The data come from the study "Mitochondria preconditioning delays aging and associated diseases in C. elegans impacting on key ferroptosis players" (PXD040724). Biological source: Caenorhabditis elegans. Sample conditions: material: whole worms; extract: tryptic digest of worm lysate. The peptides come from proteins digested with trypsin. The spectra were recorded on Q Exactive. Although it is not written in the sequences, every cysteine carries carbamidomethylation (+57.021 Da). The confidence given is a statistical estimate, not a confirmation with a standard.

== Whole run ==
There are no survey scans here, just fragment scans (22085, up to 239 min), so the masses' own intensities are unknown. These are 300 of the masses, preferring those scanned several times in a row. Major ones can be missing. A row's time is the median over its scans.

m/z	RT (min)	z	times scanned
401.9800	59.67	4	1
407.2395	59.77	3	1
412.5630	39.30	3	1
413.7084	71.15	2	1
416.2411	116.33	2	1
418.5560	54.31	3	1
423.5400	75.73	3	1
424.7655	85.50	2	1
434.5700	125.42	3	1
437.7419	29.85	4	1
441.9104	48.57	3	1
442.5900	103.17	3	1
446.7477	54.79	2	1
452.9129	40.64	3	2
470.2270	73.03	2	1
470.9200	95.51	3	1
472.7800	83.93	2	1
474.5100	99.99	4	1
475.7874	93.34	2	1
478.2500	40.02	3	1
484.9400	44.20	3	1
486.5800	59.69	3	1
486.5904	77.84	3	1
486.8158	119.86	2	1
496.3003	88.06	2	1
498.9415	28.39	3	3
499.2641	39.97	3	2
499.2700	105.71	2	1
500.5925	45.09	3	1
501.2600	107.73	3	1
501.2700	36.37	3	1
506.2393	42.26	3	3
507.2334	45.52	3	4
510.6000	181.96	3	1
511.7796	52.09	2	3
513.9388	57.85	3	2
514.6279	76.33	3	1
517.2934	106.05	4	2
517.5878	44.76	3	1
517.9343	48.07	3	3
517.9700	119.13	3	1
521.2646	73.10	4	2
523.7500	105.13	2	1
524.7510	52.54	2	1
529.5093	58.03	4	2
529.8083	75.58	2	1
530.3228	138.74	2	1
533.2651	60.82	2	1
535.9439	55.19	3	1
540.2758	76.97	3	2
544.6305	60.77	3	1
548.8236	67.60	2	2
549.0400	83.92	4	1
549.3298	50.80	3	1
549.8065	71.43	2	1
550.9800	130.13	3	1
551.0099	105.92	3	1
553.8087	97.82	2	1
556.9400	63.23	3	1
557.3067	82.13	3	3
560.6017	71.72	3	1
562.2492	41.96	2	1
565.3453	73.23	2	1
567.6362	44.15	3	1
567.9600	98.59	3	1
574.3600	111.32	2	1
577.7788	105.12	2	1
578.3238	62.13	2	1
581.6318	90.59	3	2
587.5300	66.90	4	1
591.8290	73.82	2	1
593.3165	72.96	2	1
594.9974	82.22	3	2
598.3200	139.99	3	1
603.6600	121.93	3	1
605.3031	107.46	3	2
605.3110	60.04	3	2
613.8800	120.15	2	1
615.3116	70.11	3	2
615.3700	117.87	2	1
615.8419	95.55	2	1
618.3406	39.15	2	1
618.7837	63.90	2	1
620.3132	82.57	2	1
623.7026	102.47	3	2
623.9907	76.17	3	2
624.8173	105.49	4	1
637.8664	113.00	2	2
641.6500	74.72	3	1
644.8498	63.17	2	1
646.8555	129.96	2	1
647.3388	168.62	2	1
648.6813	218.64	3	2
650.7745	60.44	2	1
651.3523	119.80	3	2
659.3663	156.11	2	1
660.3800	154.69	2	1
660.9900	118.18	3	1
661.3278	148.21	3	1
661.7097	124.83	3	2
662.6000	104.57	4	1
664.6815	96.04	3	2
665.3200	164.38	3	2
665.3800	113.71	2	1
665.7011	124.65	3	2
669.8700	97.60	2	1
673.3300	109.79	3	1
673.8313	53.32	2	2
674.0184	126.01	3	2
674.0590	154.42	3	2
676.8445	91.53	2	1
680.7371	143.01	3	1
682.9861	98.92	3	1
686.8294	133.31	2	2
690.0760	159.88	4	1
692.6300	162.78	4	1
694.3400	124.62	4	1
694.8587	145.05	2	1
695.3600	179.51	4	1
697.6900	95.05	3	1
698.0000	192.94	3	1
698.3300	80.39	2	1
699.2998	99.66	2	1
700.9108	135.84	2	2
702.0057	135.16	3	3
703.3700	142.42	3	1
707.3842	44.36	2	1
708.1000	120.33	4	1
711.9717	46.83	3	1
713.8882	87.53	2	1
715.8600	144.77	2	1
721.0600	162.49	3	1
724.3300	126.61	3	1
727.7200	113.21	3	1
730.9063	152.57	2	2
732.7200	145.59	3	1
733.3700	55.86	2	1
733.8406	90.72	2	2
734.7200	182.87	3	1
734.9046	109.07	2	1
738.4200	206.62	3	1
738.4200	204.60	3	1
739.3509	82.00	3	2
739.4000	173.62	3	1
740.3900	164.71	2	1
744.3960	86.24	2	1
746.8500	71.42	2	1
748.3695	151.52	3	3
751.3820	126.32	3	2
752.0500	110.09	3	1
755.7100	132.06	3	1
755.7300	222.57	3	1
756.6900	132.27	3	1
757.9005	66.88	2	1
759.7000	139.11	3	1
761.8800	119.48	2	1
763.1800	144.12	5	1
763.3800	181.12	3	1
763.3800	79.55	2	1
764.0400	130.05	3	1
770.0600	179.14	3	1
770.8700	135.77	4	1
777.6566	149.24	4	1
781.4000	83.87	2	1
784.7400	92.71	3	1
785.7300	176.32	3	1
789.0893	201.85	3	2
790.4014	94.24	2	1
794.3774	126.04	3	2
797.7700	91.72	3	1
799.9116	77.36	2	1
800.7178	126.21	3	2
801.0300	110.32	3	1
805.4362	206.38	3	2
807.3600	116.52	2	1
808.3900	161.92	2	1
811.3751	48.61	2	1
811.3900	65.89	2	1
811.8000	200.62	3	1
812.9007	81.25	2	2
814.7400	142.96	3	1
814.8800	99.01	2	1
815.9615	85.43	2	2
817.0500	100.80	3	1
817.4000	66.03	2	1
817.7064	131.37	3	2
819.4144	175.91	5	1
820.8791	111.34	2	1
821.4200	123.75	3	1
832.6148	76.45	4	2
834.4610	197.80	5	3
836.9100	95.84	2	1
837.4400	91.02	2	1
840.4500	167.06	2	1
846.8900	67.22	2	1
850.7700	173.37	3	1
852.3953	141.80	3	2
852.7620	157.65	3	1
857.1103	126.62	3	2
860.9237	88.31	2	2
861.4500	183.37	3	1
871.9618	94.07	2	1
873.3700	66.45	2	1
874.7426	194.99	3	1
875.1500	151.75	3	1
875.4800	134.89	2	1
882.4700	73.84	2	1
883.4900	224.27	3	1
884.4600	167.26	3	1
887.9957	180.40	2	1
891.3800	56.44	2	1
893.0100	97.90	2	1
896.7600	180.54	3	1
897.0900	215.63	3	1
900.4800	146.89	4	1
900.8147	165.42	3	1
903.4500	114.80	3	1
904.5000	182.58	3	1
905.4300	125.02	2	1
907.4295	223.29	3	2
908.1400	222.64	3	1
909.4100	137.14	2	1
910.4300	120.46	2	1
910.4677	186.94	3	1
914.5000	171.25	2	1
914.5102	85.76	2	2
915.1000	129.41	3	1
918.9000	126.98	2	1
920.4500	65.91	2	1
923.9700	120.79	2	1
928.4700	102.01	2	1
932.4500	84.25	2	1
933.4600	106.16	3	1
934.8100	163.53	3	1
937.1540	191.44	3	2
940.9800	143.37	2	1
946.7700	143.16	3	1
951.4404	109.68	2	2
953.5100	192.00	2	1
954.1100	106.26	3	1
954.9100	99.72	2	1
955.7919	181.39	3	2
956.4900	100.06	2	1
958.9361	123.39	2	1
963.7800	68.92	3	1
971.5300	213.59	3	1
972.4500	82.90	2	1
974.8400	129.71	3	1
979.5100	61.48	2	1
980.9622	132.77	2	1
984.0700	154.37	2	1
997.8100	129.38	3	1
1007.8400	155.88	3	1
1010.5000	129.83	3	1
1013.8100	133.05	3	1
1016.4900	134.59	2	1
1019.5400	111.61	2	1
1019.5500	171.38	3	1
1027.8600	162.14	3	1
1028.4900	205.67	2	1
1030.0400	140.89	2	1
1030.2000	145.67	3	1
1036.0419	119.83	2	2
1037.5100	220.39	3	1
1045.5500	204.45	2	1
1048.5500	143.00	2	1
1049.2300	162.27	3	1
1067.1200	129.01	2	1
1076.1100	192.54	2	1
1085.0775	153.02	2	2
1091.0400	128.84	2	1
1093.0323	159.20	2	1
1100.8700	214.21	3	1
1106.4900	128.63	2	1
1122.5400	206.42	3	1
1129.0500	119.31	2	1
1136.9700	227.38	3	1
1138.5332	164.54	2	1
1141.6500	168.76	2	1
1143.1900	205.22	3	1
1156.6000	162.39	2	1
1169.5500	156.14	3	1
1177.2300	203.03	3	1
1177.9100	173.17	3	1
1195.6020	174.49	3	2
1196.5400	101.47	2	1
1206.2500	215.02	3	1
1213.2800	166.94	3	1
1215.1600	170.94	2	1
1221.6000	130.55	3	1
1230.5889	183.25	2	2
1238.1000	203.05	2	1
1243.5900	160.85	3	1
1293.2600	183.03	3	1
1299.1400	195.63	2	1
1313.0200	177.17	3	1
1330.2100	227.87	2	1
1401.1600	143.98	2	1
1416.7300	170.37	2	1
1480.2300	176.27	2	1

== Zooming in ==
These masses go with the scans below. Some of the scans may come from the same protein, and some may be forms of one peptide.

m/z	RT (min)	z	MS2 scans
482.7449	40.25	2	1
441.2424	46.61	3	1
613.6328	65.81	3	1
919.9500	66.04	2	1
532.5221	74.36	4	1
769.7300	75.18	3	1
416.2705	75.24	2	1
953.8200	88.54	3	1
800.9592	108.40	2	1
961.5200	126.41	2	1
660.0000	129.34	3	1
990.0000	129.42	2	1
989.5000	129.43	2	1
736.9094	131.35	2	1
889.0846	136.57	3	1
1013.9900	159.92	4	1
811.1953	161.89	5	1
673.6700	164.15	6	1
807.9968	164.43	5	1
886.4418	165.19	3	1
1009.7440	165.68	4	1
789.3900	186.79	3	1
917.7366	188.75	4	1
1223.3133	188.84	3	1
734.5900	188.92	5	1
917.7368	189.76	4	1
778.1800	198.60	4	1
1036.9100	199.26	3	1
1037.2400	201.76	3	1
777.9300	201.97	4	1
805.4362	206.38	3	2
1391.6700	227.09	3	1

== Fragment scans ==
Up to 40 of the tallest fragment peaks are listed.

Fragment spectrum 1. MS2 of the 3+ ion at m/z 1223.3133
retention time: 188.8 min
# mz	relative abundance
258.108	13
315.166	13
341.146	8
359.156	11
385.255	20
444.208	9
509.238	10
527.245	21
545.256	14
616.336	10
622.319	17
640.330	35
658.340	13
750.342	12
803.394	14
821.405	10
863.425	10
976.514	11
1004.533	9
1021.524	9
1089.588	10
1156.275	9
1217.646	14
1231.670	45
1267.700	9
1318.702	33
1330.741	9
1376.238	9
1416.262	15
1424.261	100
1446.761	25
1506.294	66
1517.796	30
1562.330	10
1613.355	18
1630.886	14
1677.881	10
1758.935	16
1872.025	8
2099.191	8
Identified fragments: 385.26 [y3 +PLR] | 1021.52 [y8] | 1231.67 [y10 +PL] | 616.34 [y10(2+)] | 1318.70 [y11 +S] | 1446.76 [y12 +Q] | 1517.80 [y13 +A] | 1630.89 [y14 +L] | 1758.94 [y15 +Q] | 1872.03 [y16 +I] | 1267.70 [y22(2+)] | 1424.26 [y25(2+) +PSE] | 1562.33 [y27(2+) +LY] | 315.17 [b3 +SVQ] | 444.21 [b4 +E] | 545.26 [b5 +T] | 658.34 [b6 +L] | 821.41 [b7 +Y] | 527.25 [b5-H2O] | 640.33 [b6-H2O] | 803.39 [b7-H2O] | 1217.65 [p-NH3(3+)] | 258.11 [QE internal] | 341.15 [QET-H2O internal] | 359.16 [QET internal]
Proposed peptides:
- SVQETLYPSEHIADLLIQLAQSPLSEKYEPLR 0.90

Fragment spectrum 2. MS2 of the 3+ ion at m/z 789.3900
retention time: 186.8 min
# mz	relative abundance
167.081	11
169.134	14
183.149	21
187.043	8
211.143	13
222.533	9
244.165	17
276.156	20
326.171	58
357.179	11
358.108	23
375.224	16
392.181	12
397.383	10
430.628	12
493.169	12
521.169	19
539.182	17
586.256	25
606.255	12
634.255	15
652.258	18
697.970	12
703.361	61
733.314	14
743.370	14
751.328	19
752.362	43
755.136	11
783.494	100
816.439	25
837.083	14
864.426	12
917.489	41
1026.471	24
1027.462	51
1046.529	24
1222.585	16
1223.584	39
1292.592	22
Identified fragments: 276.16 [y2 +EK] | 375.22 [y3 +V] | 703.36 [y6 +DNV] | 816.44 [y7 +I] | 917.49 [y8 +T] | 1046.53 [y9 +E] | 1292.59 [y11 +DM] | 539.18 [b4] | 652.26 [b5 +I] | 751.33 [b6 +V] | 864.43 [b7 +L] | 743.37 [y13-NH3(2+)] | 358.11 [b3-H2O] | 521.17 [b4-H2O] | 634.26 [b5-H2O] | 733.31 [b6-H2O] | 326.17 [PID internal] | 392.18 [DYI internal]
Proposed peptides:
- EMDYIVLPIDMETIDNVVEK 0.99

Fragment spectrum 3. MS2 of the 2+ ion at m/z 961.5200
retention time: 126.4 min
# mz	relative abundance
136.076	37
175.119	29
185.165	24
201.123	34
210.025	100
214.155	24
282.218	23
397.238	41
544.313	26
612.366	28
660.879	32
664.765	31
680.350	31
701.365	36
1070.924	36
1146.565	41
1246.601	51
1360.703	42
Identified fragments: 175.12 [y1 +R] | 701.37 [y5] | 1246.60 [y10] | 680.35 [y11(2+) +L] | 201.12 [b2 +SL] | 397.24 [b4-H2O] | 544.31 [b5-H2O]
Proposed peptides:
- SLLTFLTNDSKFELHR isolated at M+1 0.90

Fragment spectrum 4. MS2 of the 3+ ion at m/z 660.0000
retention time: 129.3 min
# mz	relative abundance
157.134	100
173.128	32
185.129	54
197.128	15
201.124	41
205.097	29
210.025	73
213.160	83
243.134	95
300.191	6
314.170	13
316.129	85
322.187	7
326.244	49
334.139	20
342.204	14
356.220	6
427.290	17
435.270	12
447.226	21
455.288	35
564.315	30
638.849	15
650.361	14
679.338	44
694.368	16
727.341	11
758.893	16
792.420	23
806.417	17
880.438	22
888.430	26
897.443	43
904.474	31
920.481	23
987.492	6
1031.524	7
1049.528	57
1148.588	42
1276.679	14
Identified fragments: 322.19 [y2 +FR] | 435.27 [y3 +I] | 564.32 [y4 +E] | 679.34 [y5 +D] | 792.42 [y6 +L] | 920.48 [y7 +Q] | 1049.53 [y8 +E] | 1148.59 [y9 +V] | 1276.68 [y10 +K] | 638.85 [y10(2+)] | 897.44 [y14(2+)] | 185.13 [b2 +AI] | 314.17 [b3 +E] | 1031.52 [y8-H2O] | 694.37 [y11-NH3(2+)] | 758.89 [y12-NH3(2+)] | 888.43 [y14-H2O(2+)] | 157.13 [a2] | 243.13 [IE internal]
Proposed peptides:
- AIEMEQKVEQLDEIFR 0.99

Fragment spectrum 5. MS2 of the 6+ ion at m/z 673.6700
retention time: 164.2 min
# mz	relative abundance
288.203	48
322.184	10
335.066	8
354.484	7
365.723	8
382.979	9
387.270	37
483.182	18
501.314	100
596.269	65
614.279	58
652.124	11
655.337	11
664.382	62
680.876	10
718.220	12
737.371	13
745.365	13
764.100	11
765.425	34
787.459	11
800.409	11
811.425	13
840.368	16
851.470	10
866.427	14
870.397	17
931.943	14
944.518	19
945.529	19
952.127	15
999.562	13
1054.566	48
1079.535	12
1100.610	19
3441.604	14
Identified fragments: 288.20 [y2 +LR] | 387.27 [y3 +V] | 501.31 [y4 +N] | 664.38 [y5 +Y] | 765.43 [y6 +T] | 1054.57 [y9 +AAF] | 614.28 [b5] | 840.37 [b7 +PE] | 800.41 [b14(2+)] | 866.43 [y15-NH3(2+)] | 483.18 [b4-H2O] | 596.27 [b5-H2O]
Proposed peptides:
- MMHTIPEEPVLAHIVSQMENESNQHVAAFTYNVLR isolated at M+1 0.70
- MMHTIPEEPVLAHIVSQMENESN[Deamidated]QHVAAFTYNVLR 0.10
- MMHTIPEEPVLAHIVSQMEN[Deamidated]ESNQHVAAFTYNVLR 0.10
Either deamidation, or the instrument picked a heavier isotope.

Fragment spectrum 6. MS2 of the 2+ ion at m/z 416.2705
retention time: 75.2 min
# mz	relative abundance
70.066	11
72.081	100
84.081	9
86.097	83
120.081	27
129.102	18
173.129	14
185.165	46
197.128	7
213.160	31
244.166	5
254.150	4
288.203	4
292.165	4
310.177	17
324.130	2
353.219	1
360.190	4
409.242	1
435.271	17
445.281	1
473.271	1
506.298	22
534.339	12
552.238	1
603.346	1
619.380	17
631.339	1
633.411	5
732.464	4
Identified fragments: 310.18 [y2 +YK] | 409.24 [y3 +V] | 506.30 [y4 +P] | 619.38 [y5 +L] | 732.46 [y6 +L] | 213.16 [b2 +VL] | 129.10 [y1-H2O] | 292.17 [y2-H2O] | 185.17 [a2] | 197.13 [PV internal] | 360.19 [PVY internal] | 70.07 [imm(P)] | 72.08 [imm(V)] | 84.08 [imm(K-NH3)] | 86.10 [imm(L/I)]
Proposed peptides:
- VLLPVYK 0.99

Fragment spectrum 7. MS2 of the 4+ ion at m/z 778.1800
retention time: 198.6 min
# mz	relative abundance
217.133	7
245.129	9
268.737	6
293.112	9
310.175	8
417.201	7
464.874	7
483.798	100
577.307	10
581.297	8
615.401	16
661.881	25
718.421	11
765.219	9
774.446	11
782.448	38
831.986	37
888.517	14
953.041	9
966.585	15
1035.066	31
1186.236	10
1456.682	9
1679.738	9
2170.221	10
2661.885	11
Identified fragments: 966.59 [y8] | 483.80 [y8(2+)] | 661.88 [y11(2+) +IQD] | 718.42 [y12(2+) +L] | 782.45 [y13(2+) +Q] | 831.99 [y14(2+) +V] | 888.52 [y15(2+) +L] | 953.04 [y16(2+) +E] | 293.11 [YE internal]
Proposed peptides:
- TLGNAGIDLSVYELVQLIQDPRQPLSIR isolated at M+1 0.35
- TLGNAGIDLSVYELVQIIQDPRQPLSIR isolated at M+1 0.35
- TLGN[Deamidated]AGIDLSVYELVQLIQDPRQPLSIR 0.15

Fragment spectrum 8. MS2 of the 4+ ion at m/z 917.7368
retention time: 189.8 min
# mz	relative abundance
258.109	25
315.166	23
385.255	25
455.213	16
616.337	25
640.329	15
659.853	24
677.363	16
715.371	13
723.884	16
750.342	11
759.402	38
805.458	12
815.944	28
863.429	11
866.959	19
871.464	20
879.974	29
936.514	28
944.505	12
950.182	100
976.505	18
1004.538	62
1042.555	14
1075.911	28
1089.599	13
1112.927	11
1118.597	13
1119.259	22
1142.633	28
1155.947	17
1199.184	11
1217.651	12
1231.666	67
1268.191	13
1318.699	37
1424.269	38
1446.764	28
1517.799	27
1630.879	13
Same neutral mass as scan 1, in a different charge state. Recurring here: that scan's y3, y10, y10(2+), y11, y12, y13, y14 and y25(2+).
Identified fragments: 385.26 [y3 +PLR] | 677.36 [y5 +YE] | 805.46 [y6 +K] | 1231.67 [y10] | 616.34 [y10(2+)] | 1318.70 [y11 +S] | 659.85 [y11(2+)] | 1446.76 [y12 +Q] | 723.88 [y12(2+)] | 1517.80 [y13 +A] | 759.40 [y13(2+)] | 1630.88 [y14 +L] | 815.94 [y14(2+)] | 879.97 [y15(2+) +Q] | 936.51 [y16(2+) +I] | 1142.63 [y20(2+)] | 1199.18 [y21(2+) +I] | 1424.27 [y25(2+)] | 1118.60 [y29(3+)] | 315.17 [b3 +SVQ] | 715.37 [y12-NH3(2+)] | 871.46 [y15-NH3(2+)] | 640.33 [b6-H2O] | 258.11 [QE internal]
Proposed peptides:
- SVQETLYPSEHIADLLIQLAQSPLSEKYEPLR 0.90

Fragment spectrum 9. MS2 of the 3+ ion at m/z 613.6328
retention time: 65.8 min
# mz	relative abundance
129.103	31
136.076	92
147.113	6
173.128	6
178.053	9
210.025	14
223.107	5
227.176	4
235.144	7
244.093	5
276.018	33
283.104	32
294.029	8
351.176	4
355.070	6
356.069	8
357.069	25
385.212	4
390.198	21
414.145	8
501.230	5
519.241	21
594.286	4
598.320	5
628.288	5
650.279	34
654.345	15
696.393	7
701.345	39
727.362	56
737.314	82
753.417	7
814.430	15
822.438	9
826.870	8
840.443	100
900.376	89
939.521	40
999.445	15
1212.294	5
Identified fragments: 147.11 [y1 +K] | 390.20 [y3 +NE] | 519.24 [y4 +E] | 650.28 [y5 +M] | 737.31 [y6 +S] | 900.38 [y7 +Y] | 999.45 [y8 +V] | 235.14 [b5(2+)] | 598.32 [b6 +E] | 727.36 [b7 +E] | 840.44 [b8 +I] | 939.52 [b9 +V] | 129.10 [y1-H2O] | 501.23 [y4-H2O] | 822.44 [b8-H2O] | 244.09 [EN internal] | 696.39 [PKEEIV internal] | 136.08 [imm(Y)]
Proposed peptides:
- VSGPKEEIVYSMENEK 0.99

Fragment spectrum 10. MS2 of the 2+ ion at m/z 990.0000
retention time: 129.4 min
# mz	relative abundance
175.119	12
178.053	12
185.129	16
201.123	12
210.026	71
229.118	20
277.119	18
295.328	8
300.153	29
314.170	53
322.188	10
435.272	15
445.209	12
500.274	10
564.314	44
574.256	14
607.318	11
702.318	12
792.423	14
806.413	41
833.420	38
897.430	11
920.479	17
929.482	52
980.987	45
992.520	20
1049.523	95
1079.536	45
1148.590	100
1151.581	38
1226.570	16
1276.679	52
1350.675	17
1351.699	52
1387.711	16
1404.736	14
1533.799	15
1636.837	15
Identified fragments: 175.12 [y1 +R] | 322.19 [y2 +F] | 435.27 [y3 +I] | 564.31 [y4 +E] | 792.42 [y6 +LD] | 920.48 [y7 +Q] | 1049.52 [y8 +E] | 1148.59 [y9 +V] | 1276.68 [y10 +K] | 1404.74 [y11 +Q] | 1533.80 [y12 +E] | 897.43 [y14(2+) +EM] | 185.13 [b2 +AI] | 314.17 [b3 +E] | 445.21 [b4 +M] | 574.26 [b5 +E] | 702.32 [b6 +Q] | 929.48 [b8 +KV] | 1387.71 [y11-NH3] | 980.99 [p-NH3(2+)] | 201.12 [VE-CO internal] | 229.12 [VE internal]
Proposed peptides:
- AIEMEQKVEQLDEIFR isolated at M+1 0.99

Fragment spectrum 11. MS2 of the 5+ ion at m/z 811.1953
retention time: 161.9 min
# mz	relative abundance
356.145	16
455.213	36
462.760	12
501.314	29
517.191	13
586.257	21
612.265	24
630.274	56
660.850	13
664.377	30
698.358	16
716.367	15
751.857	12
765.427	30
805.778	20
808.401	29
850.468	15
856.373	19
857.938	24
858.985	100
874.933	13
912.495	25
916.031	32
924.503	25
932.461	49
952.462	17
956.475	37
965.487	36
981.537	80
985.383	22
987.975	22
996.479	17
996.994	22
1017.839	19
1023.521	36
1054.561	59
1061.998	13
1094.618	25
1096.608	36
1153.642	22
Identified fragments: 501.31 [y4] | 664.38 [y5 +Y] | 765.43 [y6 +T] | 912.50 [y7 +F] | 1054.56 [y9 +AA] | 1153.64 [y10 +V] | 874.93 [y15(2+)] | 996.48 [y17(2+) +EN] | 1062.00 [y18(2+) +M] | 517.19 [b4] | 630.27 [b5 +I] | 856.37 [b7 +PE] | 751.86 [b13(2+)] | 808.40 [b14(2+) +I] | 857.94 [b15(2+) +V] | 965.49 [b17(2+) +SQ] | 987.98 [y17-NH3(2+)] | 612.27 [b5-H2O] | 956.48 [b17-H2O(2+)] | 356.15 [PEE internal] | 455.21 [EEPV internal]
Proposed peptides:
- M[Oxidation]MHTIPEEPVLAHIVSQMENESNQHVAAFTYNVLR 0.50
- MM[Oxidation]HTIPEEPVLAHIVSQMENESNQHVAAFTYNVLR 0.40
Localization is not certain.

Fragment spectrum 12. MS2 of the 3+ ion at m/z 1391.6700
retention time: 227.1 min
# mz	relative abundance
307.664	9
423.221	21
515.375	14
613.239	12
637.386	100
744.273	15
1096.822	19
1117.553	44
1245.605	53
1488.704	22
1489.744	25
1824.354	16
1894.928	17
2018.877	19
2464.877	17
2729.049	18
Identified fragments: 423.22 [y3 +FEK] | 1117.55 [y9] | 1245.61 [y10 +Q]
Proposed peptides:
- YQPQEQMLSTYSQLPLFNSEWLSGVQFDFATIFEK isolated at M+1 0.30
- YQPQEQMLSTYSQLPLFN[Deamidated]SEWLSGVQFDFATIFEK 0.10
Either deamidation, or the instrument picked a heavier isotope.

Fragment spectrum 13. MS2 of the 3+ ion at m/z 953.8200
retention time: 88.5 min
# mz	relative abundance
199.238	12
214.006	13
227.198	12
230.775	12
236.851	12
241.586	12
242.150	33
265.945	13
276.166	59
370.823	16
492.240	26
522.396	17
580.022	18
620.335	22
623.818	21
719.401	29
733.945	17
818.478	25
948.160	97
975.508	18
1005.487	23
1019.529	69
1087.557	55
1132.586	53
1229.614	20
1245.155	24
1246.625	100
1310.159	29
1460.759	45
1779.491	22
Identified fragments: 276.17 [y2 +TR] | 492.24 [y4 +SE] | 620.34 [y5 +K] | 719.40 [y6 +V] | 818.48 [y7 +V] | 1132.59 [y10 +GQE] | 1246.63 [y11 +N] | 623.82 [y11(2+)] | 975.51 [y17(2+)] | 1087.56 [y19(2+) +HS] | 1245.16 [y22(2+) +SEV] | 242.15 [b2 +LQ] | 1229.61 [y11-NH3] | 1005.49 [b9-H2O] | 948.16 [p-NH3(3+)]
Proposed peptides:
- LQESEVHSIYTLNVNGQEVVKSETR 0.90

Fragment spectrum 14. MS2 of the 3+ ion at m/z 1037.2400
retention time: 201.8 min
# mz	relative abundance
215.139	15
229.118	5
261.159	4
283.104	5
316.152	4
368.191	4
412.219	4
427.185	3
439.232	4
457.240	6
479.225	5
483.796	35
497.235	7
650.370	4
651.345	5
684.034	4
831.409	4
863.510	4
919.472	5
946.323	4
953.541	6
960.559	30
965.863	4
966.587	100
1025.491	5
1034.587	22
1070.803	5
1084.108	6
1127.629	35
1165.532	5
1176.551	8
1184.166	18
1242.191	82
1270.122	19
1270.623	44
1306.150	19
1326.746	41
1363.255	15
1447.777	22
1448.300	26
Identified fragments: 966.59 [y8] | 483.80 [y8(2+)] | 1034.59 [y17(2+)] | 1084.11 [y18(2+) +V] | 1127.63 [y19(2+) +S] | 1184.17 [y20(2+) +L] | 1326.75 [y23(2+) +GID] | 1447.78 [y26(2+) +GNA] | 215.14 [b2 +TL] | 457.24 [b5 +GNA] | 368.19 [b4-H2O] | 439.23 [b5-H2O] | 497.24 [b6-NH3] | 229.12 [ID internal] | 316.15 [DLS internal]
Proposed peptides:
- TLGNAGIDLSVYELVQLIQDPRQPLSIR isolated at M+1 0.45
- TLGNAGIDLSVYELVQIIQDPRQPLSIR isolated at M+1 0.45
These differ only by I and L, which have the same mass.

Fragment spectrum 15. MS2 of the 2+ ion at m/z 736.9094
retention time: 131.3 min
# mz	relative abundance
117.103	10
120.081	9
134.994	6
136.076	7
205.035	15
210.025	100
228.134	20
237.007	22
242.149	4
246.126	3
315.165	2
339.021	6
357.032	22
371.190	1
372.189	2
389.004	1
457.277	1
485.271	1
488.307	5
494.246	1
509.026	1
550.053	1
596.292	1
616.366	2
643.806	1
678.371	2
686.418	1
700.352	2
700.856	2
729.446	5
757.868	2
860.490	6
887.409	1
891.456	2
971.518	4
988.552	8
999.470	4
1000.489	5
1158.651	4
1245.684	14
Identified fragments: 488.31 [y4] | 616.37 [y5 +Q] | 729.45 [y6 +L] | 860.49 [y7 +M] | 988.55 [y8 +Q] | 1158.65 [y10 +GI] | 1245.68 [y11 +S] | 228.13 [b2 +VQ] | 315.17 [b3 +S] | 372.19 [b4 +G] | 485.27 [b5 +I] | 971.52 [y8-NH3] | 678.37 [y12-H2O(2+)] | 457.28 [a5] | 371.19 [LQE internal]
Proposed peptides:
- VQSGIQMLQEIVK 0.99

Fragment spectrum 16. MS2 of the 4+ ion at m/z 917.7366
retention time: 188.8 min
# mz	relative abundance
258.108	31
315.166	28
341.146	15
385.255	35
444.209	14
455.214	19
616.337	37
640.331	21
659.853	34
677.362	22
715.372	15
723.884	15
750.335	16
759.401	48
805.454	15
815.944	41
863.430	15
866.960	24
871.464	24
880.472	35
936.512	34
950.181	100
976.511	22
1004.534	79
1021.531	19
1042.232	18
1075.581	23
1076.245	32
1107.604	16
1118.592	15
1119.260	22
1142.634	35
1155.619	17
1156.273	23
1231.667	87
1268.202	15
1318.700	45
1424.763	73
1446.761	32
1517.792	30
Same neutral mass as scan 1, at another charge and at about the same time. The peaks in common include that scan's b4, y3, y8, y10, y10(2+), y11, y12 and y13.
Identified fragments: 385.26 [y3 +PLR] | 677.36 [y5 +YE] | 805.45 [y6 +K] | 1021.53 [y8 +SE] | 1231.67 [y10 +PL] | 616.34 [y10(2+)] | 1318.70 [y11 +S] | 659.85 [y11(2+)] | 1446.76 [y12 +Q] | 723.88 [y12(2+)] | 1517.79 [y13 +A] | 759.40 [y13(2+)] | 815.94 [y14(2+) +L] | 936.51 [y16(2+) +IQ] | 1142.63 [y20(2+)] | 1075.58 [y28(3+)] | 1118.59 [y29(3+) +E] | 315.17 [b3 +SVQ] | 444.21 [b4 +E] | 715.37 [y12-NH3(2+)] | 871.46 [y15-NH3(2+)] | 640.33 [b6-H2O] | 258.11 [QE internal]
Proposed peptides:
- SVQETLYPSEHIADLLIQLAQSPLSEKYEPLR 0.90

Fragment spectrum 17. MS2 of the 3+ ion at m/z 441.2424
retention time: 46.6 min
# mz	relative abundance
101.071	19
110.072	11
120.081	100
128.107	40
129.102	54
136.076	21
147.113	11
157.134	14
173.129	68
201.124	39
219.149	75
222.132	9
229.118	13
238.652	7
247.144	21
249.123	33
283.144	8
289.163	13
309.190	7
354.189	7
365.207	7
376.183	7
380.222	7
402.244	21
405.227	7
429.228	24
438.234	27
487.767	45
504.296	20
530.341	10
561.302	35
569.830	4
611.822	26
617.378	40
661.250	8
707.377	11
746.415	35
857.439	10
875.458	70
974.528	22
Identified fragments: 289.16 [y2 +NR] | 402.24 [y3 +I] | 530.34 [y4 +K] | 617.38 [y5 +S] | 309.19 [y5(2+)] | 746.42 [y6 +E] | 875.46 [y7 +E] | 438.23 [y7(2+)] | 974.53 [y8 +V] | 487.77 [y8(2+)] | 561.30 [y9(2+) +F] | 611.82 [y10(2+) +T] | 201.12 [b2 +VT] | 857.44 [y7-H2O] | 429.23 [y7-H2O(2+)] | 173.13 [a2] | 219.15 [FV-CO internal] | 229.12 [VE internal] | 247.14 [FV internal] | 249.12 [TF internal] | 120.08 [imm(F)]
Proposed peptides:
- VTFVEESKINR 0.99

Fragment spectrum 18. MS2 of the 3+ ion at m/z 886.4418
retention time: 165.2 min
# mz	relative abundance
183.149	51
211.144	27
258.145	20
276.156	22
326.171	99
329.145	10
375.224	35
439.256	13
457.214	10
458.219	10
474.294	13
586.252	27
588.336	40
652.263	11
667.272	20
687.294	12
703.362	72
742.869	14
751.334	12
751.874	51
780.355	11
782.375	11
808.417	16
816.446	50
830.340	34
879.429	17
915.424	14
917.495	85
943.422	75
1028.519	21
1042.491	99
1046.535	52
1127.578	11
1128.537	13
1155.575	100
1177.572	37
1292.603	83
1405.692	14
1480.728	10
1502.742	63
Compared with scan 2, this peptide measures about 291.16 Da heavier. Recurring here: that scan's y2, y3, y6, y7, y8, y9 and y11. Shifted by that mass: that scan's b4 to 830.34 (b6 here), b5 to 943.42 (b7 here), b6 to 1042.49 (b8 here), b7 to 1155.58 (b9 here).
Identified fragments: 276.16 [y2 +EK] | 375.22 [y3 +V] | 474.29 [y4 +V] | 588.34 [y5 +N] | 703.36 [y6 +D] | 816.45 [y7 +I] | 917.50 [y8 +T] | 1046.54 [y9 +E] | 1177.57 [y10 +M] | 1292.60 [y11 +D] | 1405.69 [y12 +I] | 1502.74 [y13 +P] | 751.87 [y13(2+)] | 808.42 [y14(2+) +L] | 667.27 [b5] | 830.34 [b6 +Y] | 943.42 [b7 +I] | 1042.49 [b8 +V] | 1155.58 [b9 +L] | 1480.73 [b12 +PID] | 258.15 [y2-H2O] | 1028.52 [y9-H2O] | 742.87 [y13-H2O(2+)] | 915.42 [a7] | 1127.58 [a9] | 183.15 [LP-CO internal] | 211.14 [LP internal] | 326.17 [PID internal] | 329.15 [DNV internal] | 439.26 [LPID internal] | 457.21 [PIDM internal] | 586.25 [PIDME internal]
Proposed peptides:
- YKEMDYIVLPIDMETIDNVVEK 0.99

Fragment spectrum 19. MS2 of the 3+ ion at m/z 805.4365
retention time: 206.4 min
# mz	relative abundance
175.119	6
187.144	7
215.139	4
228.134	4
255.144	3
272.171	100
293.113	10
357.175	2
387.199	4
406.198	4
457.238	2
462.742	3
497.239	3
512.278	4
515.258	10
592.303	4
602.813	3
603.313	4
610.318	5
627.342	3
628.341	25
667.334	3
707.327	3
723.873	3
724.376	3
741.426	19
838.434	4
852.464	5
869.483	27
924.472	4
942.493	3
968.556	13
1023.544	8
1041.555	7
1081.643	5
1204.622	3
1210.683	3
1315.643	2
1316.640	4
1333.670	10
Identified fragments: 175.12 [y1 +R] | 272.17 [y2 +P] | 387.20 [y3 +D] | 515.26 [y4 +Q] | 628.34 [y5 +I] | 741.43 [y6 +L] | 869.48 [y7 +Q] | 968.56 [y8 +V] | 1081.64 [y9 +L] | 1210.68 [y10 +E] | 215.14 [b2 +TL] | 457.24 [b5 +GNA] | 627.34 [b7 +GI] | 942.49 [b10 +DLS] | 1041.56 [b11 +V] | 1204.62 [b12 +Y] | 1333.67 [b13 +E] | 255.14 [y2-NH3] | 852.46 [y7-NH3] | 497.24 [b6-NH3] | 610.32 [b7-NH3] | 838.43 [b9-NH3] | 924.47 [b10-H2O] | 1023.54 [b11-H2O] | 1315.64 [b13-H2O] | 1316.64 [b13-NH3] | 187.14 [a2] | 228.13 [VQ internal] | 293.11 [YE internal] | 357.18 [IQD internal] | 406.20 [YEL internal]
Proposed peptides:
- TLGNAGIDLSVYELVQLIQDPR 0.50
- TLGNAGIDLSVYELVQIIQDPR 0.50
These differ only by I and L, which have the same mass.

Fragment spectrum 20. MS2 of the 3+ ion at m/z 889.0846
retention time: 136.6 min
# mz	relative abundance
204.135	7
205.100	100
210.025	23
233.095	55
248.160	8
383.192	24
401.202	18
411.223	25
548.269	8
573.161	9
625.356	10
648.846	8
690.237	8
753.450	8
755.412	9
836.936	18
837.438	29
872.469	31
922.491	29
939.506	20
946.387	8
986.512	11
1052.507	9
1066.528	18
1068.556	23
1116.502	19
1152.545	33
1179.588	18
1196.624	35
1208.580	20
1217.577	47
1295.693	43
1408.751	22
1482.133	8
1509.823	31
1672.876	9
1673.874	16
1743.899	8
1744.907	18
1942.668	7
Identified fragments: 248.16 [y2 +TK] | 411.22 [y3 +Y] | 625.36 [y5 +TI] | 753.45 [y6 +K] | 939.51 [y8 +GE] | 1068.56 [y9 +E] | 1196.62 [y10 +Q] | 1295.69 [y11 +V] | 1408.75 [y12 +I] | 1509.82 [y13 +T] | 755.41 [y13(2+)] | 1672.88 [y14 +Y] | 836.94 [y14(2+)] | 1743.90 [y15 +A] | 872.47 [y15(2+)] | 986.51 [y17(2+) +EV] | 1066.53 [y18(2+) +C] | 1152.55 [y20(2+) +GD] | 233.10 [b2 +TM] | 922.49 [y8-NH3] | 1179.59 [y10-NH3] | 1208.58 [y21-NH3(2+)] | 205.10 [a2] | 837.44 [y14(2+) 13C] | 1673.87 [y14 13C]
Proposed peptides:
- TMEGDCEVAYTIVQEGEKTIYTK 0.99

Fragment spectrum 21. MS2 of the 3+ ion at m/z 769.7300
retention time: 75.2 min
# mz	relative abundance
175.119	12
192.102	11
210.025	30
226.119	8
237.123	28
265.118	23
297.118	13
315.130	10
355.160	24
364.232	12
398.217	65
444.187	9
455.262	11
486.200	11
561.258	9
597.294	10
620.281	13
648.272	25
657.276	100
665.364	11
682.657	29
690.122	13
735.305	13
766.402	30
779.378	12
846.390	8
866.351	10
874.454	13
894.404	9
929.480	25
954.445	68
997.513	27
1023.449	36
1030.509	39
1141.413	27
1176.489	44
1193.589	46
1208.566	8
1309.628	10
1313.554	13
Identified fragments: 665.36 [y5] | 766.40 [y6 +T] | 929.48 [y7 +Y] | 1030.51 [y8 +T] | 1193.59 [y9 +Y] | 597.29 [y9(2+)] | 315.13 [b3 +EGQ] | 561.26 [b5 +FV] | 297.12 [b3-H2O] | 444.19 [b4-H2O] | 997.51 [b9-H2O] | 455.26 [KPQT internal]
Proposed peptides:
- EGQFVKPQTVYTYTFKNEK 0.90

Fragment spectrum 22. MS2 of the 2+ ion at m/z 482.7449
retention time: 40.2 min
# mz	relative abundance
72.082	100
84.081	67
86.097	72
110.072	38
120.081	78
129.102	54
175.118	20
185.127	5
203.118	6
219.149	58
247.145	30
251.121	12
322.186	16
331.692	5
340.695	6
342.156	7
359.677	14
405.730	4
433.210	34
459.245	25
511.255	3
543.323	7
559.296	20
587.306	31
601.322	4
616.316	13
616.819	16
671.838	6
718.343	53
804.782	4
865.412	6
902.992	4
Identified fragments: 175.12 [y1 +R] | 322.19 [y2 +F] | 459.25 [y3 +H] | 587.31 [y4 +Q] | 718.34 [y5 +M] | 359.68 [y5(2+)] | 865.41 [y6 +F] | 433.21 [y6(2+)] | 247.15 [b2 +VF] | 219.15 [a2] | 72.08 [imm(V)] | 110.07 [imm(H)] | 120.08 [imm(F)]
Proposed peptides:
- VFMQHFR 0.99

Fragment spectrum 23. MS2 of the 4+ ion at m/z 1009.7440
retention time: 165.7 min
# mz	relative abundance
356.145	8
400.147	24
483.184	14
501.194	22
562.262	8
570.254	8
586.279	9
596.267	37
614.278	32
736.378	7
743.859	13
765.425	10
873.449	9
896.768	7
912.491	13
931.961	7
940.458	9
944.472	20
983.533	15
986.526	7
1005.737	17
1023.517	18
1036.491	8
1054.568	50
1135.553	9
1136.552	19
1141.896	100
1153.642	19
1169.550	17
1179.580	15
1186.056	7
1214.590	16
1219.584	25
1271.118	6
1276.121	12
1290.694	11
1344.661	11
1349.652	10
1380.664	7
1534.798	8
Identified fragments: 765.43 [y6] | 912.49 [y7 +F] | 983.53 [y8 +A] | 1054.57 [y9 +A] | 1153.64 [y10 +V] | 1290.69 [y11 +H] | 931.96 [y16(2+)] | 1169.55 [y20(2+)] | 400.15 [b3 +MMH] | 501.19 [b4 +T] | 614.28 [b5 +I] | 1349.65 [b12] | 743.86 [b13(2+) +H] | 483.18 [b4-H2O] | 596.27 [b5-H2O] | 586.28 [a5] | 356.15 [PEE internal]
Proposed peptides:
- MMHTIPEEPVLAHIVSQMENESNQHVAAFTYNVLR 0.90

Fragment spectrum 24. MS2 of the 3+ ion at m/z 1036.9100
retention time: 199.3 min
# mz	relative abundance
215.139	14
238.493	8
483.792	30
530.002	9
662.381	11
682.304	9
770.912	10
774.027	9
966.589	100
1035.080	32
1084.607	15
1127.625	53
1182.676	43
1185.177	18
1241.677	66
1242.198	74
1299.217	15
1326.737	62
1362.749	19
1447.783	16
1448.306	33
Identified fragments: 966.59 [y8] | 483.79 [y8(2+)] | 1127.63 [y19(2+)] | 1241.68 [y21(2+) +DL] | 1326.74 [y23(2+) +GI] | 1447.78 [y26(2+) +GNA] | 215.14 [b2 +TL]
Proposed peptides:
- TLGNAGIDLSVYELVQLIQDPRQPLSIR 0.30
- TLGNAGIDLSVYELVQIIQDPRQPLSIR 0.30
These differ only by I and L, which have the same mass.

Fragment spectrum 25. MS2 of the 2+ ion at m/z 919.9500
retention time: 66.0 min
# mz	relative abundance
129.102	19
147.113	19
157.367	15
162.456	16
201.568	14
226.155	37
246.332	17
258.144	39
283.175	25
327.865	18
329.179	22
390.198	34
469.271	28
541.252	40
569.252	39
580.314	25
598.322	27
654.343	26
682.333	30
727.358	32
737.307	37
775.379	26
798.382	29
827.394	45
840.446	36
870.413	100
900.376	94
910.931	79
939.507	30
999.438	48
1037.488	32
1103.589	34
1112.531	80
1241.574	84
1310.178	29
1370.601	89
Same neutral mass as scan 9, in a different charge state and at about the same time. Shared peaks include scan 9's b7, b8, b9, y1, y3, y6, y7 and y8.
Identified fragments: 147.11 [y1 +K] | 390.20 [y3 +NE] | 737.31 [y6 +SME] | 900.38 [y7 +Y] | 999.44 [y8 +V] | 1112.53 [y9 +I] | 1241.57 [y10 +E] | 1370.60 [y11 +E] | 798.38 [y13(2+) +PK] | 870.41 [y15(2+) +SG] | 469.27 [b5] | 598.32 [b6 +E] | 727.36 [b7 +E] | 840.45 [b8 +I] | 939.51 [b9 +V] | 129.10 [y1-H2O] | 258.14 [y2-H2O] | 580.31 [b6-H2O] | 910.93 [p-H2O(2+)] | 226.16 [PK internal] | 283.18 [GPK internal]
Proposed peptides:
- VSGPKEEIVYSMENEK 0.99

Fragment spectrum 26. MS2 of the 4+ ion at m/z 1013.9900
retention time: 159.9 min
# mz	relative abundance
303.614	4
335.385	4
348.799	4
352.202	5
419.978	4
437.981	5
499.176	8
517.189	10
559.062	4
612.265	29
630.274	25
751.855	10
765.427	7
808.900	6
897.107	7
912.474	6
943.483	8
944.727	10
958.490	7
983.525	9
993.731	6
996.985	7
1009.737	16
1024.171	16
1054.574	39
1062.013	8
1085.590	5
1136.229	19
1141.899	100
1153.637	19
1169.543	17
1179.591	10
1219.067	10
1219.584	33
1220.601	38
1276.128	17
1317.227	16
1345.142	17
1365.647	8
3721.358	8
Identified fragments: 765.43 [y6] | 983.53 [y8 +AF] | 1054.57 [y9 +A] | 1153.64 [y10 +V] | 1062.01 [y18(2+)] | 1169.54 [y20(2+) +SQ] | 1219.07 [y21(2+) +V] | 517.19 [b4] | 630.27 [b5 +I] | 1365.65 [b12] | 751.86 [b13(2+) +H] | 499.18 [b4-H2O] | 612.27 [b5-H2O]
Proposed peptides:
- M[Oxidation]MHTIPEEPVLAHIVSQMENESNQHVAAFTYNVLR isolated at M+1 0.30
- M[Oxidation]MHTIPEEPVLAHIVSQMENESN[Deamidated]QHVAAFTYNVLR 0.10
- M[Oxidation]MHTIPEEPVLAHIVSQMEN[Deamidated]ESNQHVAAFTYNVLR 0.10
- M[Oxidation]MHTIPEEPVLAHIVSQ[Deamidated]MENESNQHVAAFTYNVLR 0.10

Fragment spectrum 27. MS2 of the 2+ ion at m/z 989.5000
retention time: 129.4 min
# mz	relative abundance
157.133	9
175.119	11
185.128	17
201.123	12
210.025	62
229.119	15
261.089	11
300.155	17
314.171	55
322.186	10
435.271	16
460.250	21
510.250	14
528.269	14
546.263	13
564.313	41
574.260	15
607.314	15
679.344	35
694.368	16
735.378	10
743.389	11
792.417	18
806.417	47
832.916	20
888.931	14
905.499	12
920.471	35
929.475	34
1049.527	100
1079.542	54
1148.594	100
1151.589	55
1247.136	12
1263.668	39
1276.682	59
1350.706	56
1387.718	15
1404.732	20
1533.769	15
Same neutral mass as scan 4, at another charge and at about the same time. The peaks in common include that scan's y3, y4, y5, y6, y7, y8, y9 and y10.
Identified fragments: 175.12 [y1 +R] | 322.19 [y2 +F] | 435.27 [y3 +I] | 564.31 [y4 +E] | 679.34 [y5 +D] | 792.42 [y6 +L] | 920.47 [y7 +Q] | 1049.53 [y8 +E] | 1148.59 [y9 +V] | 1276.68 [y10 +K] | 1404.73 [y11 +Q] | 1533.77 [y12 +E] | 832.92 [y13(2+) +M] | 185.13 [b2 +AI] | 314.17 [b3 +E] | 574.26 [b5 +ME] | 929.48 [b8 +QKV] | 1387.72 [y11-NH3] | 694.37 [y11-NH3(2+)] | 888.93 [y14-NH3(2+)] | 157.13 [a2] | 261.09 [EM internal]
Proposed peptides:
- AIEMEQKVEQLDEIFR 0.99
Apparently also in the isolation window: EVLGEVSLASSVAQFNQAK, charge 2, m/z 989.02; its peaks: 229.12 [b2] | 460.25 [y4] | 528.27 [b5] | 735.38 [y6] | 806.42 [y7] | 1079.54 [y10] | 1263.67 [y12] | 1350.71 [y13]

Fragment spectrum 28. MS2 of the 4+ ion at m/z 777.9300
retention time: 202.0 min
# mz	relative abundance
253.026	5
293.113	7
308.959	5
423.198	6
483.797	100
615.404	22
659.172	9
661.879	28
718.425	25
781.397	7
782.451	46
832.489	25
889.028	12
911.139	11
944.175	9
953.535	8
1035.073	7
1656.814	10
Identified fragments: 483.80 [y8(2+)] | 661.88 [y11(2+) +IQD] | 718.43 [y12(2+) +L] | 782.45 [y13(2+) +Q] | 293.11 [YE internal]
Proposed peptides:
- TLGNAGIDLSVYELVQLIQDPRQPLSIR 0.30
- TLGNAGIDLSVYELVQIIQDPRQPLSIR 0.30
These differ only by I and L, which have the same mass.

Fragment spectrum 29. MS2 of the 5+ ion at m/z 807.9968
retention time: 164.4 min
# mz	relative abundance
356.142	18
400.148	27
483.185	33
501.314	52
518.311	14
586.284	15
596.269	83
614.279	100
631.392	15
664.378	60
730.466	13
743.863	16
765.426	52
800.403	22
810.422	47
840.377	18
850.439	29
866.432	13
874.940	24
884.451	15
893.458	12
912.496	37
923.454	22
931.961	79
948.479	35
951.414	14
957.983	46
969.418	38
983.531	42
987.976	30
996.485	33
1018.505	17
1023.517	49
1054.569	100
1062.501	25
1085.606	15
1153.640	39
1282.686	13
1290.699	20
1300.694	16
Same neutral mass as scan 23, in a different charge state. The peaks in common include that scan's b13(2+), y6, y7, y8, y9, y10, y11 and y16(2+).
Identified fragments: 501.31 [y4] | 664.38 [y5 +Y] | 765.43 [y6 +T] | 912.50 [y7 +F] | 983.53 [y8 +A] | 1054.57 [y9 +A] | 1153.64 [y10 +V] | 1290.70 [y11 +H] | 810.42 [y14(2+) +SNQ] | 874.94 [y15(2+) +E] | 931.96 [y16(2+) +N] | 996.49 [y17(2+) +E] | 400.15 [b3 +MMH] | 614.28 [b5 +TI] | 840.38 [b7 +PE] | 969.42 [b8 +E] | 743.86 [b13(2+)] | 800.40 [b14(2+) +I] | 893.46 [b16(2+) +VS] | 866.43 [y15-NH3(2+)] | 923.45 [y16-NH3(2+)] | 987.98 [y17-NH3(2+)] | 483.19 [b4-H2O] | 596.27 [b5-H2O] | 951.41 [b8-H2O] | 884.45 [b16-H2O(2+)] | 948.48 [b17-H2O(2+)] | 586.28 [a5] | 518.31 [PVLAH internal] | 631.39 [PVLAHI internal]
Proposed peptides:
- MMHTIPEEPVLAHIVSQMENESNQHVAAFTYNVLR 0.99

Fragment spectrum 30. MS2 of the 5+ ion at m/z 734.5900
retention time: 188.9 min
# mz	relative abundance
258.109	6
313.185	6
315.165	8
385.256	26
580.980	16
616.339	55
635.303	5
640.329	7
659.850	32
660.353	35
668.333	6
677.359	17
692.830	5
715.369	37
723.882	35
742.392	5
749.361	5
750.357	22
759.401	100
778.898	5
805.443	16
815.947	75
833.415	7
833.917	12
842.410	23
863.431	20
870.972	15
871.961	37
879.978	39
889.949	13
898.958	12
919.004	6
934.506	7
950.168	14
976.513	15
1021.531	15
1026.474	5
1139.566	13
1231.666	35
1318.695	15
Identified fragments: 385.26 [y3 +PLR] | 677.36 [y5 +YE] | 805.44 [y6 +K] | 934.51 [y7 +E] | 1021.53 [y8 +S] | 1231.67 [y10 +PL] | 616.34 [y10(2+)] | 1318.70 [y11 +S] | 659.85 [y11(2+)] | 723.88 [y12(2+) +Q] | 759.40 [y13(2+) +A] | 815.95 [y14(2+) +L] | 879.98 [y15(2+) +Q] | 315.17 [b3 +SVQ] | 692.83 [b12(2+)] | 842.41 [b15(2+) +ADL] | 898.96 [b16(2+) +L] | 715.37 [y12-NH3(2+)] | 870.97 [y15-H2O(2+)] | 640.33 [b6-H2O] | 833.42 [b15-H2O(2+)] | 833.92 [b15-NH3(2+)] | 889.95 [b16-H2O(2+)] | 258.11 [QE internal] | 313.19 [QLA internal] | 660.35 [y11(2+) 13C]
Proposed peptides:
- SVQETLYPSEHIADLLIQLAQSPLSEKYEPLR isolated at M+1 0.90

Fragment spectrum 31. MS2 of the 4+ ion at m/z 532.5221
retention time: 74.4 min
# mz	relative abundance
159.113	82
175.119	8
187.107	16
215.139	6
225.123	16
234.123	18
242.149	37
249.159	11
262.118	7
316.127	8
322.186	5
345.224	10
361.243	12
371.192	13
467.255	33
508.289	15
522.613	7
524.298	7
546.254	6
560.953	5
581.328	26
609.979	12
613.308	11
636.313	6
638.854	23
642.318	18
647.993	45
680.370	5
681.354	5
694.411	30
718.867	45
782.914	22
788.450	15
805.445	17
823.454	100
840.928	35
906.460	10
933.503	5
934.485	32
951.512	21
Identified fragments: 175.12 [y1 +R] | 345.22 [y3 +GL] | 508.29 [y4 +Y] | 680.37 [y6 +TA] | 906.46 [y8 +PE] | 638.85 [y11(2+) +ITR] | 718.87 [y12(2+) +C] | 782.91 [y13(2+) +K] | 187.11 [b2 +SV] | 159.11 [a2]
Proposed peptides:
- SVNFDKCITRPETAYGLR 0.99

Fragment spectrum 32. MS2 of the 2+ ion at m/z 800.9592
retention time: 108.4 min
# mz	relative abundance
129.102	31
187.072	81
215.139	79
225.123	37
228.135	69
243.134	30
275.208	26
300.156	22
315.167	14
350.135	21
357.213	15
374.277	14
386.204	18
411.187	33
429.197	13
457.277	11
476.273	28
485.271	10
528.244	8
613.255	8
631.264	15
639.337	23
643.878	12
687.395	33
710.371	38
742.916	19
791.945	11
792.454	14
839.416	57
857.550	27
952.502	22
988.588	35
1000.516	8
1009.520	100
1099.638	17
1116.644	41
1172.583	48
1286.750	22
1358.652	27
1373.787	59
Against scan 15, this peptide measures about 128.10 Da heavier. Recurring here: that scan's b2, b3 and b5. Moved by the same mass: that scan's y6 to 857.55 (y7 here), y7 to 988.59 (y8 here), y8 to 1116.64 (y9 here), y10 to 1286.75 (y11 here), y11 to 1373.79 (y12 here).
Identified fragments: 275.21 [y2 +KK] | 374.28 [y3 +V] | 857.55 [y7] | 988.59 [y8 +M] | 1116.64 [y9 +Q] | 1286.75 [y11 +GI] | 643.88 [y11(2+)] | 1373.79 [y12 +S] | 687.40 [y12(2+)] | 228.14 [b2 +VQ] | 315.17 [b3 +S] | 485.27 [b5 +GI] | 129.10 [y1-H2O] | 742.92 [y13-NH3(2+)] | 457.28 [a5] | 386.20 [QSGI internal]
Proposed peptides:
- VQSGIQMLQEIVKK 0.99

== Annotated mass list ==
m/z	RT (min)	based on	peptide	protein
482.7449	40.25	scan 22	VFMQHFR	vit-3 (or a close relative)
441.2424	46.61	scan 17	VTFVEESKINR	vit-3 (or a close relative)
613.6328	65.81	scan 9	VSGPKEEIVYSMENEK	vit-3 (or a close relative)
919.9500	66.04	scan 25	VSGPKEEIVYSMENEK	vit-3 (or a close relative)
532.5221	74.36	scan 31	SVNFDKCITRPETAYGLR	vit-3 (or a close relative)
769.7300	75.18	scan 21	EGQFVKPQTVYTYTFKNEK	vit-3 (or a close relative)
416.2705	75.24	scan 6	VLLPVYK	vit-3 (or a close relative)
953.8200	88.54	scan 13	LQESEVHSIYTLNVNGQEVVKSETR	vit-3
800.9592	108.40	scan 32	VQSGIQMLQEIVKK	vit-3 (or a close relative)
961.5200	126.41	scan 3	SLLTFLTNDSKFELHR isolated at M+1	vit-3 (or a close relative)
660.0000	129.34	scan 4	AIEMEQKVEQLDEIFR	vit-3
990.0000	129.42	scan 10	AIEMEQKVEQLDEIFR isolated at M+1	vit-3
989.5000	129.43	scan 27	AIEMEQKVEQLDEIFR	vit-3
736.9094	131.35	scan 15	VQSGIQMLQEIVK	vit-3 (or a close relative)
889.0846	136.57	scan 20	TMEGDCEVAYTIVQEGEKTIYTK	vit-3 (or a close relative)
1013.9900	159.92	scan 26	M[Oxidation]MHTIPEEPVLAHIVSQMENESNQHVAAFTYNVLR isolated at M+1 (only a guess)	vit-3 (or a close relative), if the peptide is right
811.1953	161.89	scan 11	M[Oxidation]MHTIPEEPVLAHIVSQMENESNQHVAAFTYNVLR (site uncertain)	vit-3 (or a close relative)
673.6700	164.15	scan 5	MMHTIPEEPVLAHIVSQMENESNQHVAAFTYNVLR isolated at M+1 (uncertain)	vit-3 (or a close relative)
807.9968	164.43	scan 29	MMHTIPEEPVLAHIVSQMENESNQHVAAFTYNVLR	vit-3 (or a close relative)
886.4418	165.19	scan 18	YKEMDYIVLPIDMETIDNVVEK	vit-3 (or a close relative)
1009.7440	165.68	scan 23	MMHTIPEEPVLAHIVSQMENESNQHVAAFTYNVLR	vit-3 (or a close relative)
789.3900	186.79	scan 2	EMDYIVLPIDMETIDNVVEK	vit-3 (or a close relative)
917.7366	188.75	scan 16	SVQETLYPSEHIADLLIQLAQSPLSEKYEPLR	vit-3 (or a close relative)
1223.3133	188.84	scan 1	SVQETLYPSEHIADLLIQLAQSPLSEKYEPLR	vit-3 (or a close relative)
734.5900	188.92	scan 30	SVQETLYPSEHIADLLIQLAQSPLSEKYEPLR isolated at M+1	vit-3 (or a close relative)
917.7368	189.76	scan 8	SVQETLYPSEHIADLLIQLAQSPLSEKYEPLR	vit-3 (or a close relative)
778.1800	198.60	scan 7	TLGNAGIDLSVYELVQLIQDPRQPLSIR isolated at M+1 (I or L uncertain)	vit-3 (or a close relative)
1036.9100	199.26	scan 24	TLGNAGIDLSVYELVQLIQDPRQPLSIR (only a guess)	vit-3 (or a close relative), if the peptide is right
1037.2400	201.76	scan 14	TLGNAGIDLSVYELVQLIQDPRQPLSIR isolated at M+1 (I or L uncertain)	vit-3 (or a close relative)
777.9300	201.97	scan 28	TLGNAGIDLSVYELVQLIQDPRQPLSIR (only a guess)	vit-3 (or a close relative), if the peptide is right
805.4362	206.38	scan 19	TLGNAGIDLSVYELVQLIQDPR (I or L uncertain)	vit-3 (or a close relative)
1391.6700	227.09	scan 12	YQPQEQMLSTYSQLPLFNSEWLSGVQFDFATIFEK isolated at M+1 (only a guess)	vit-3 (or a close relative), if the peptide is right

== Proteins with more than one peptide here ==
- Scans 1, 2, 3, 4, 5, 6, 7, 8, 9, 10, 11, 13, 14, 15, 16, 17, 18, 19, 20, 21, 22, 23, 25, 27, 29, 30, 31 and 32: 18 peptides of Vitellogenin-3 (vit-3, Q9N4J2). These scans cover residues 177-217, 228-271, 274-284, 289-304, 323-338, 424-455, 493-499, 513-540, 561-567, 583-617, 737-750, 773-794 and 805-820 of its 1603 residues. 16 of the peptides could also come from a close relative. Scans 12, 24, 26 and 28 may belong here too.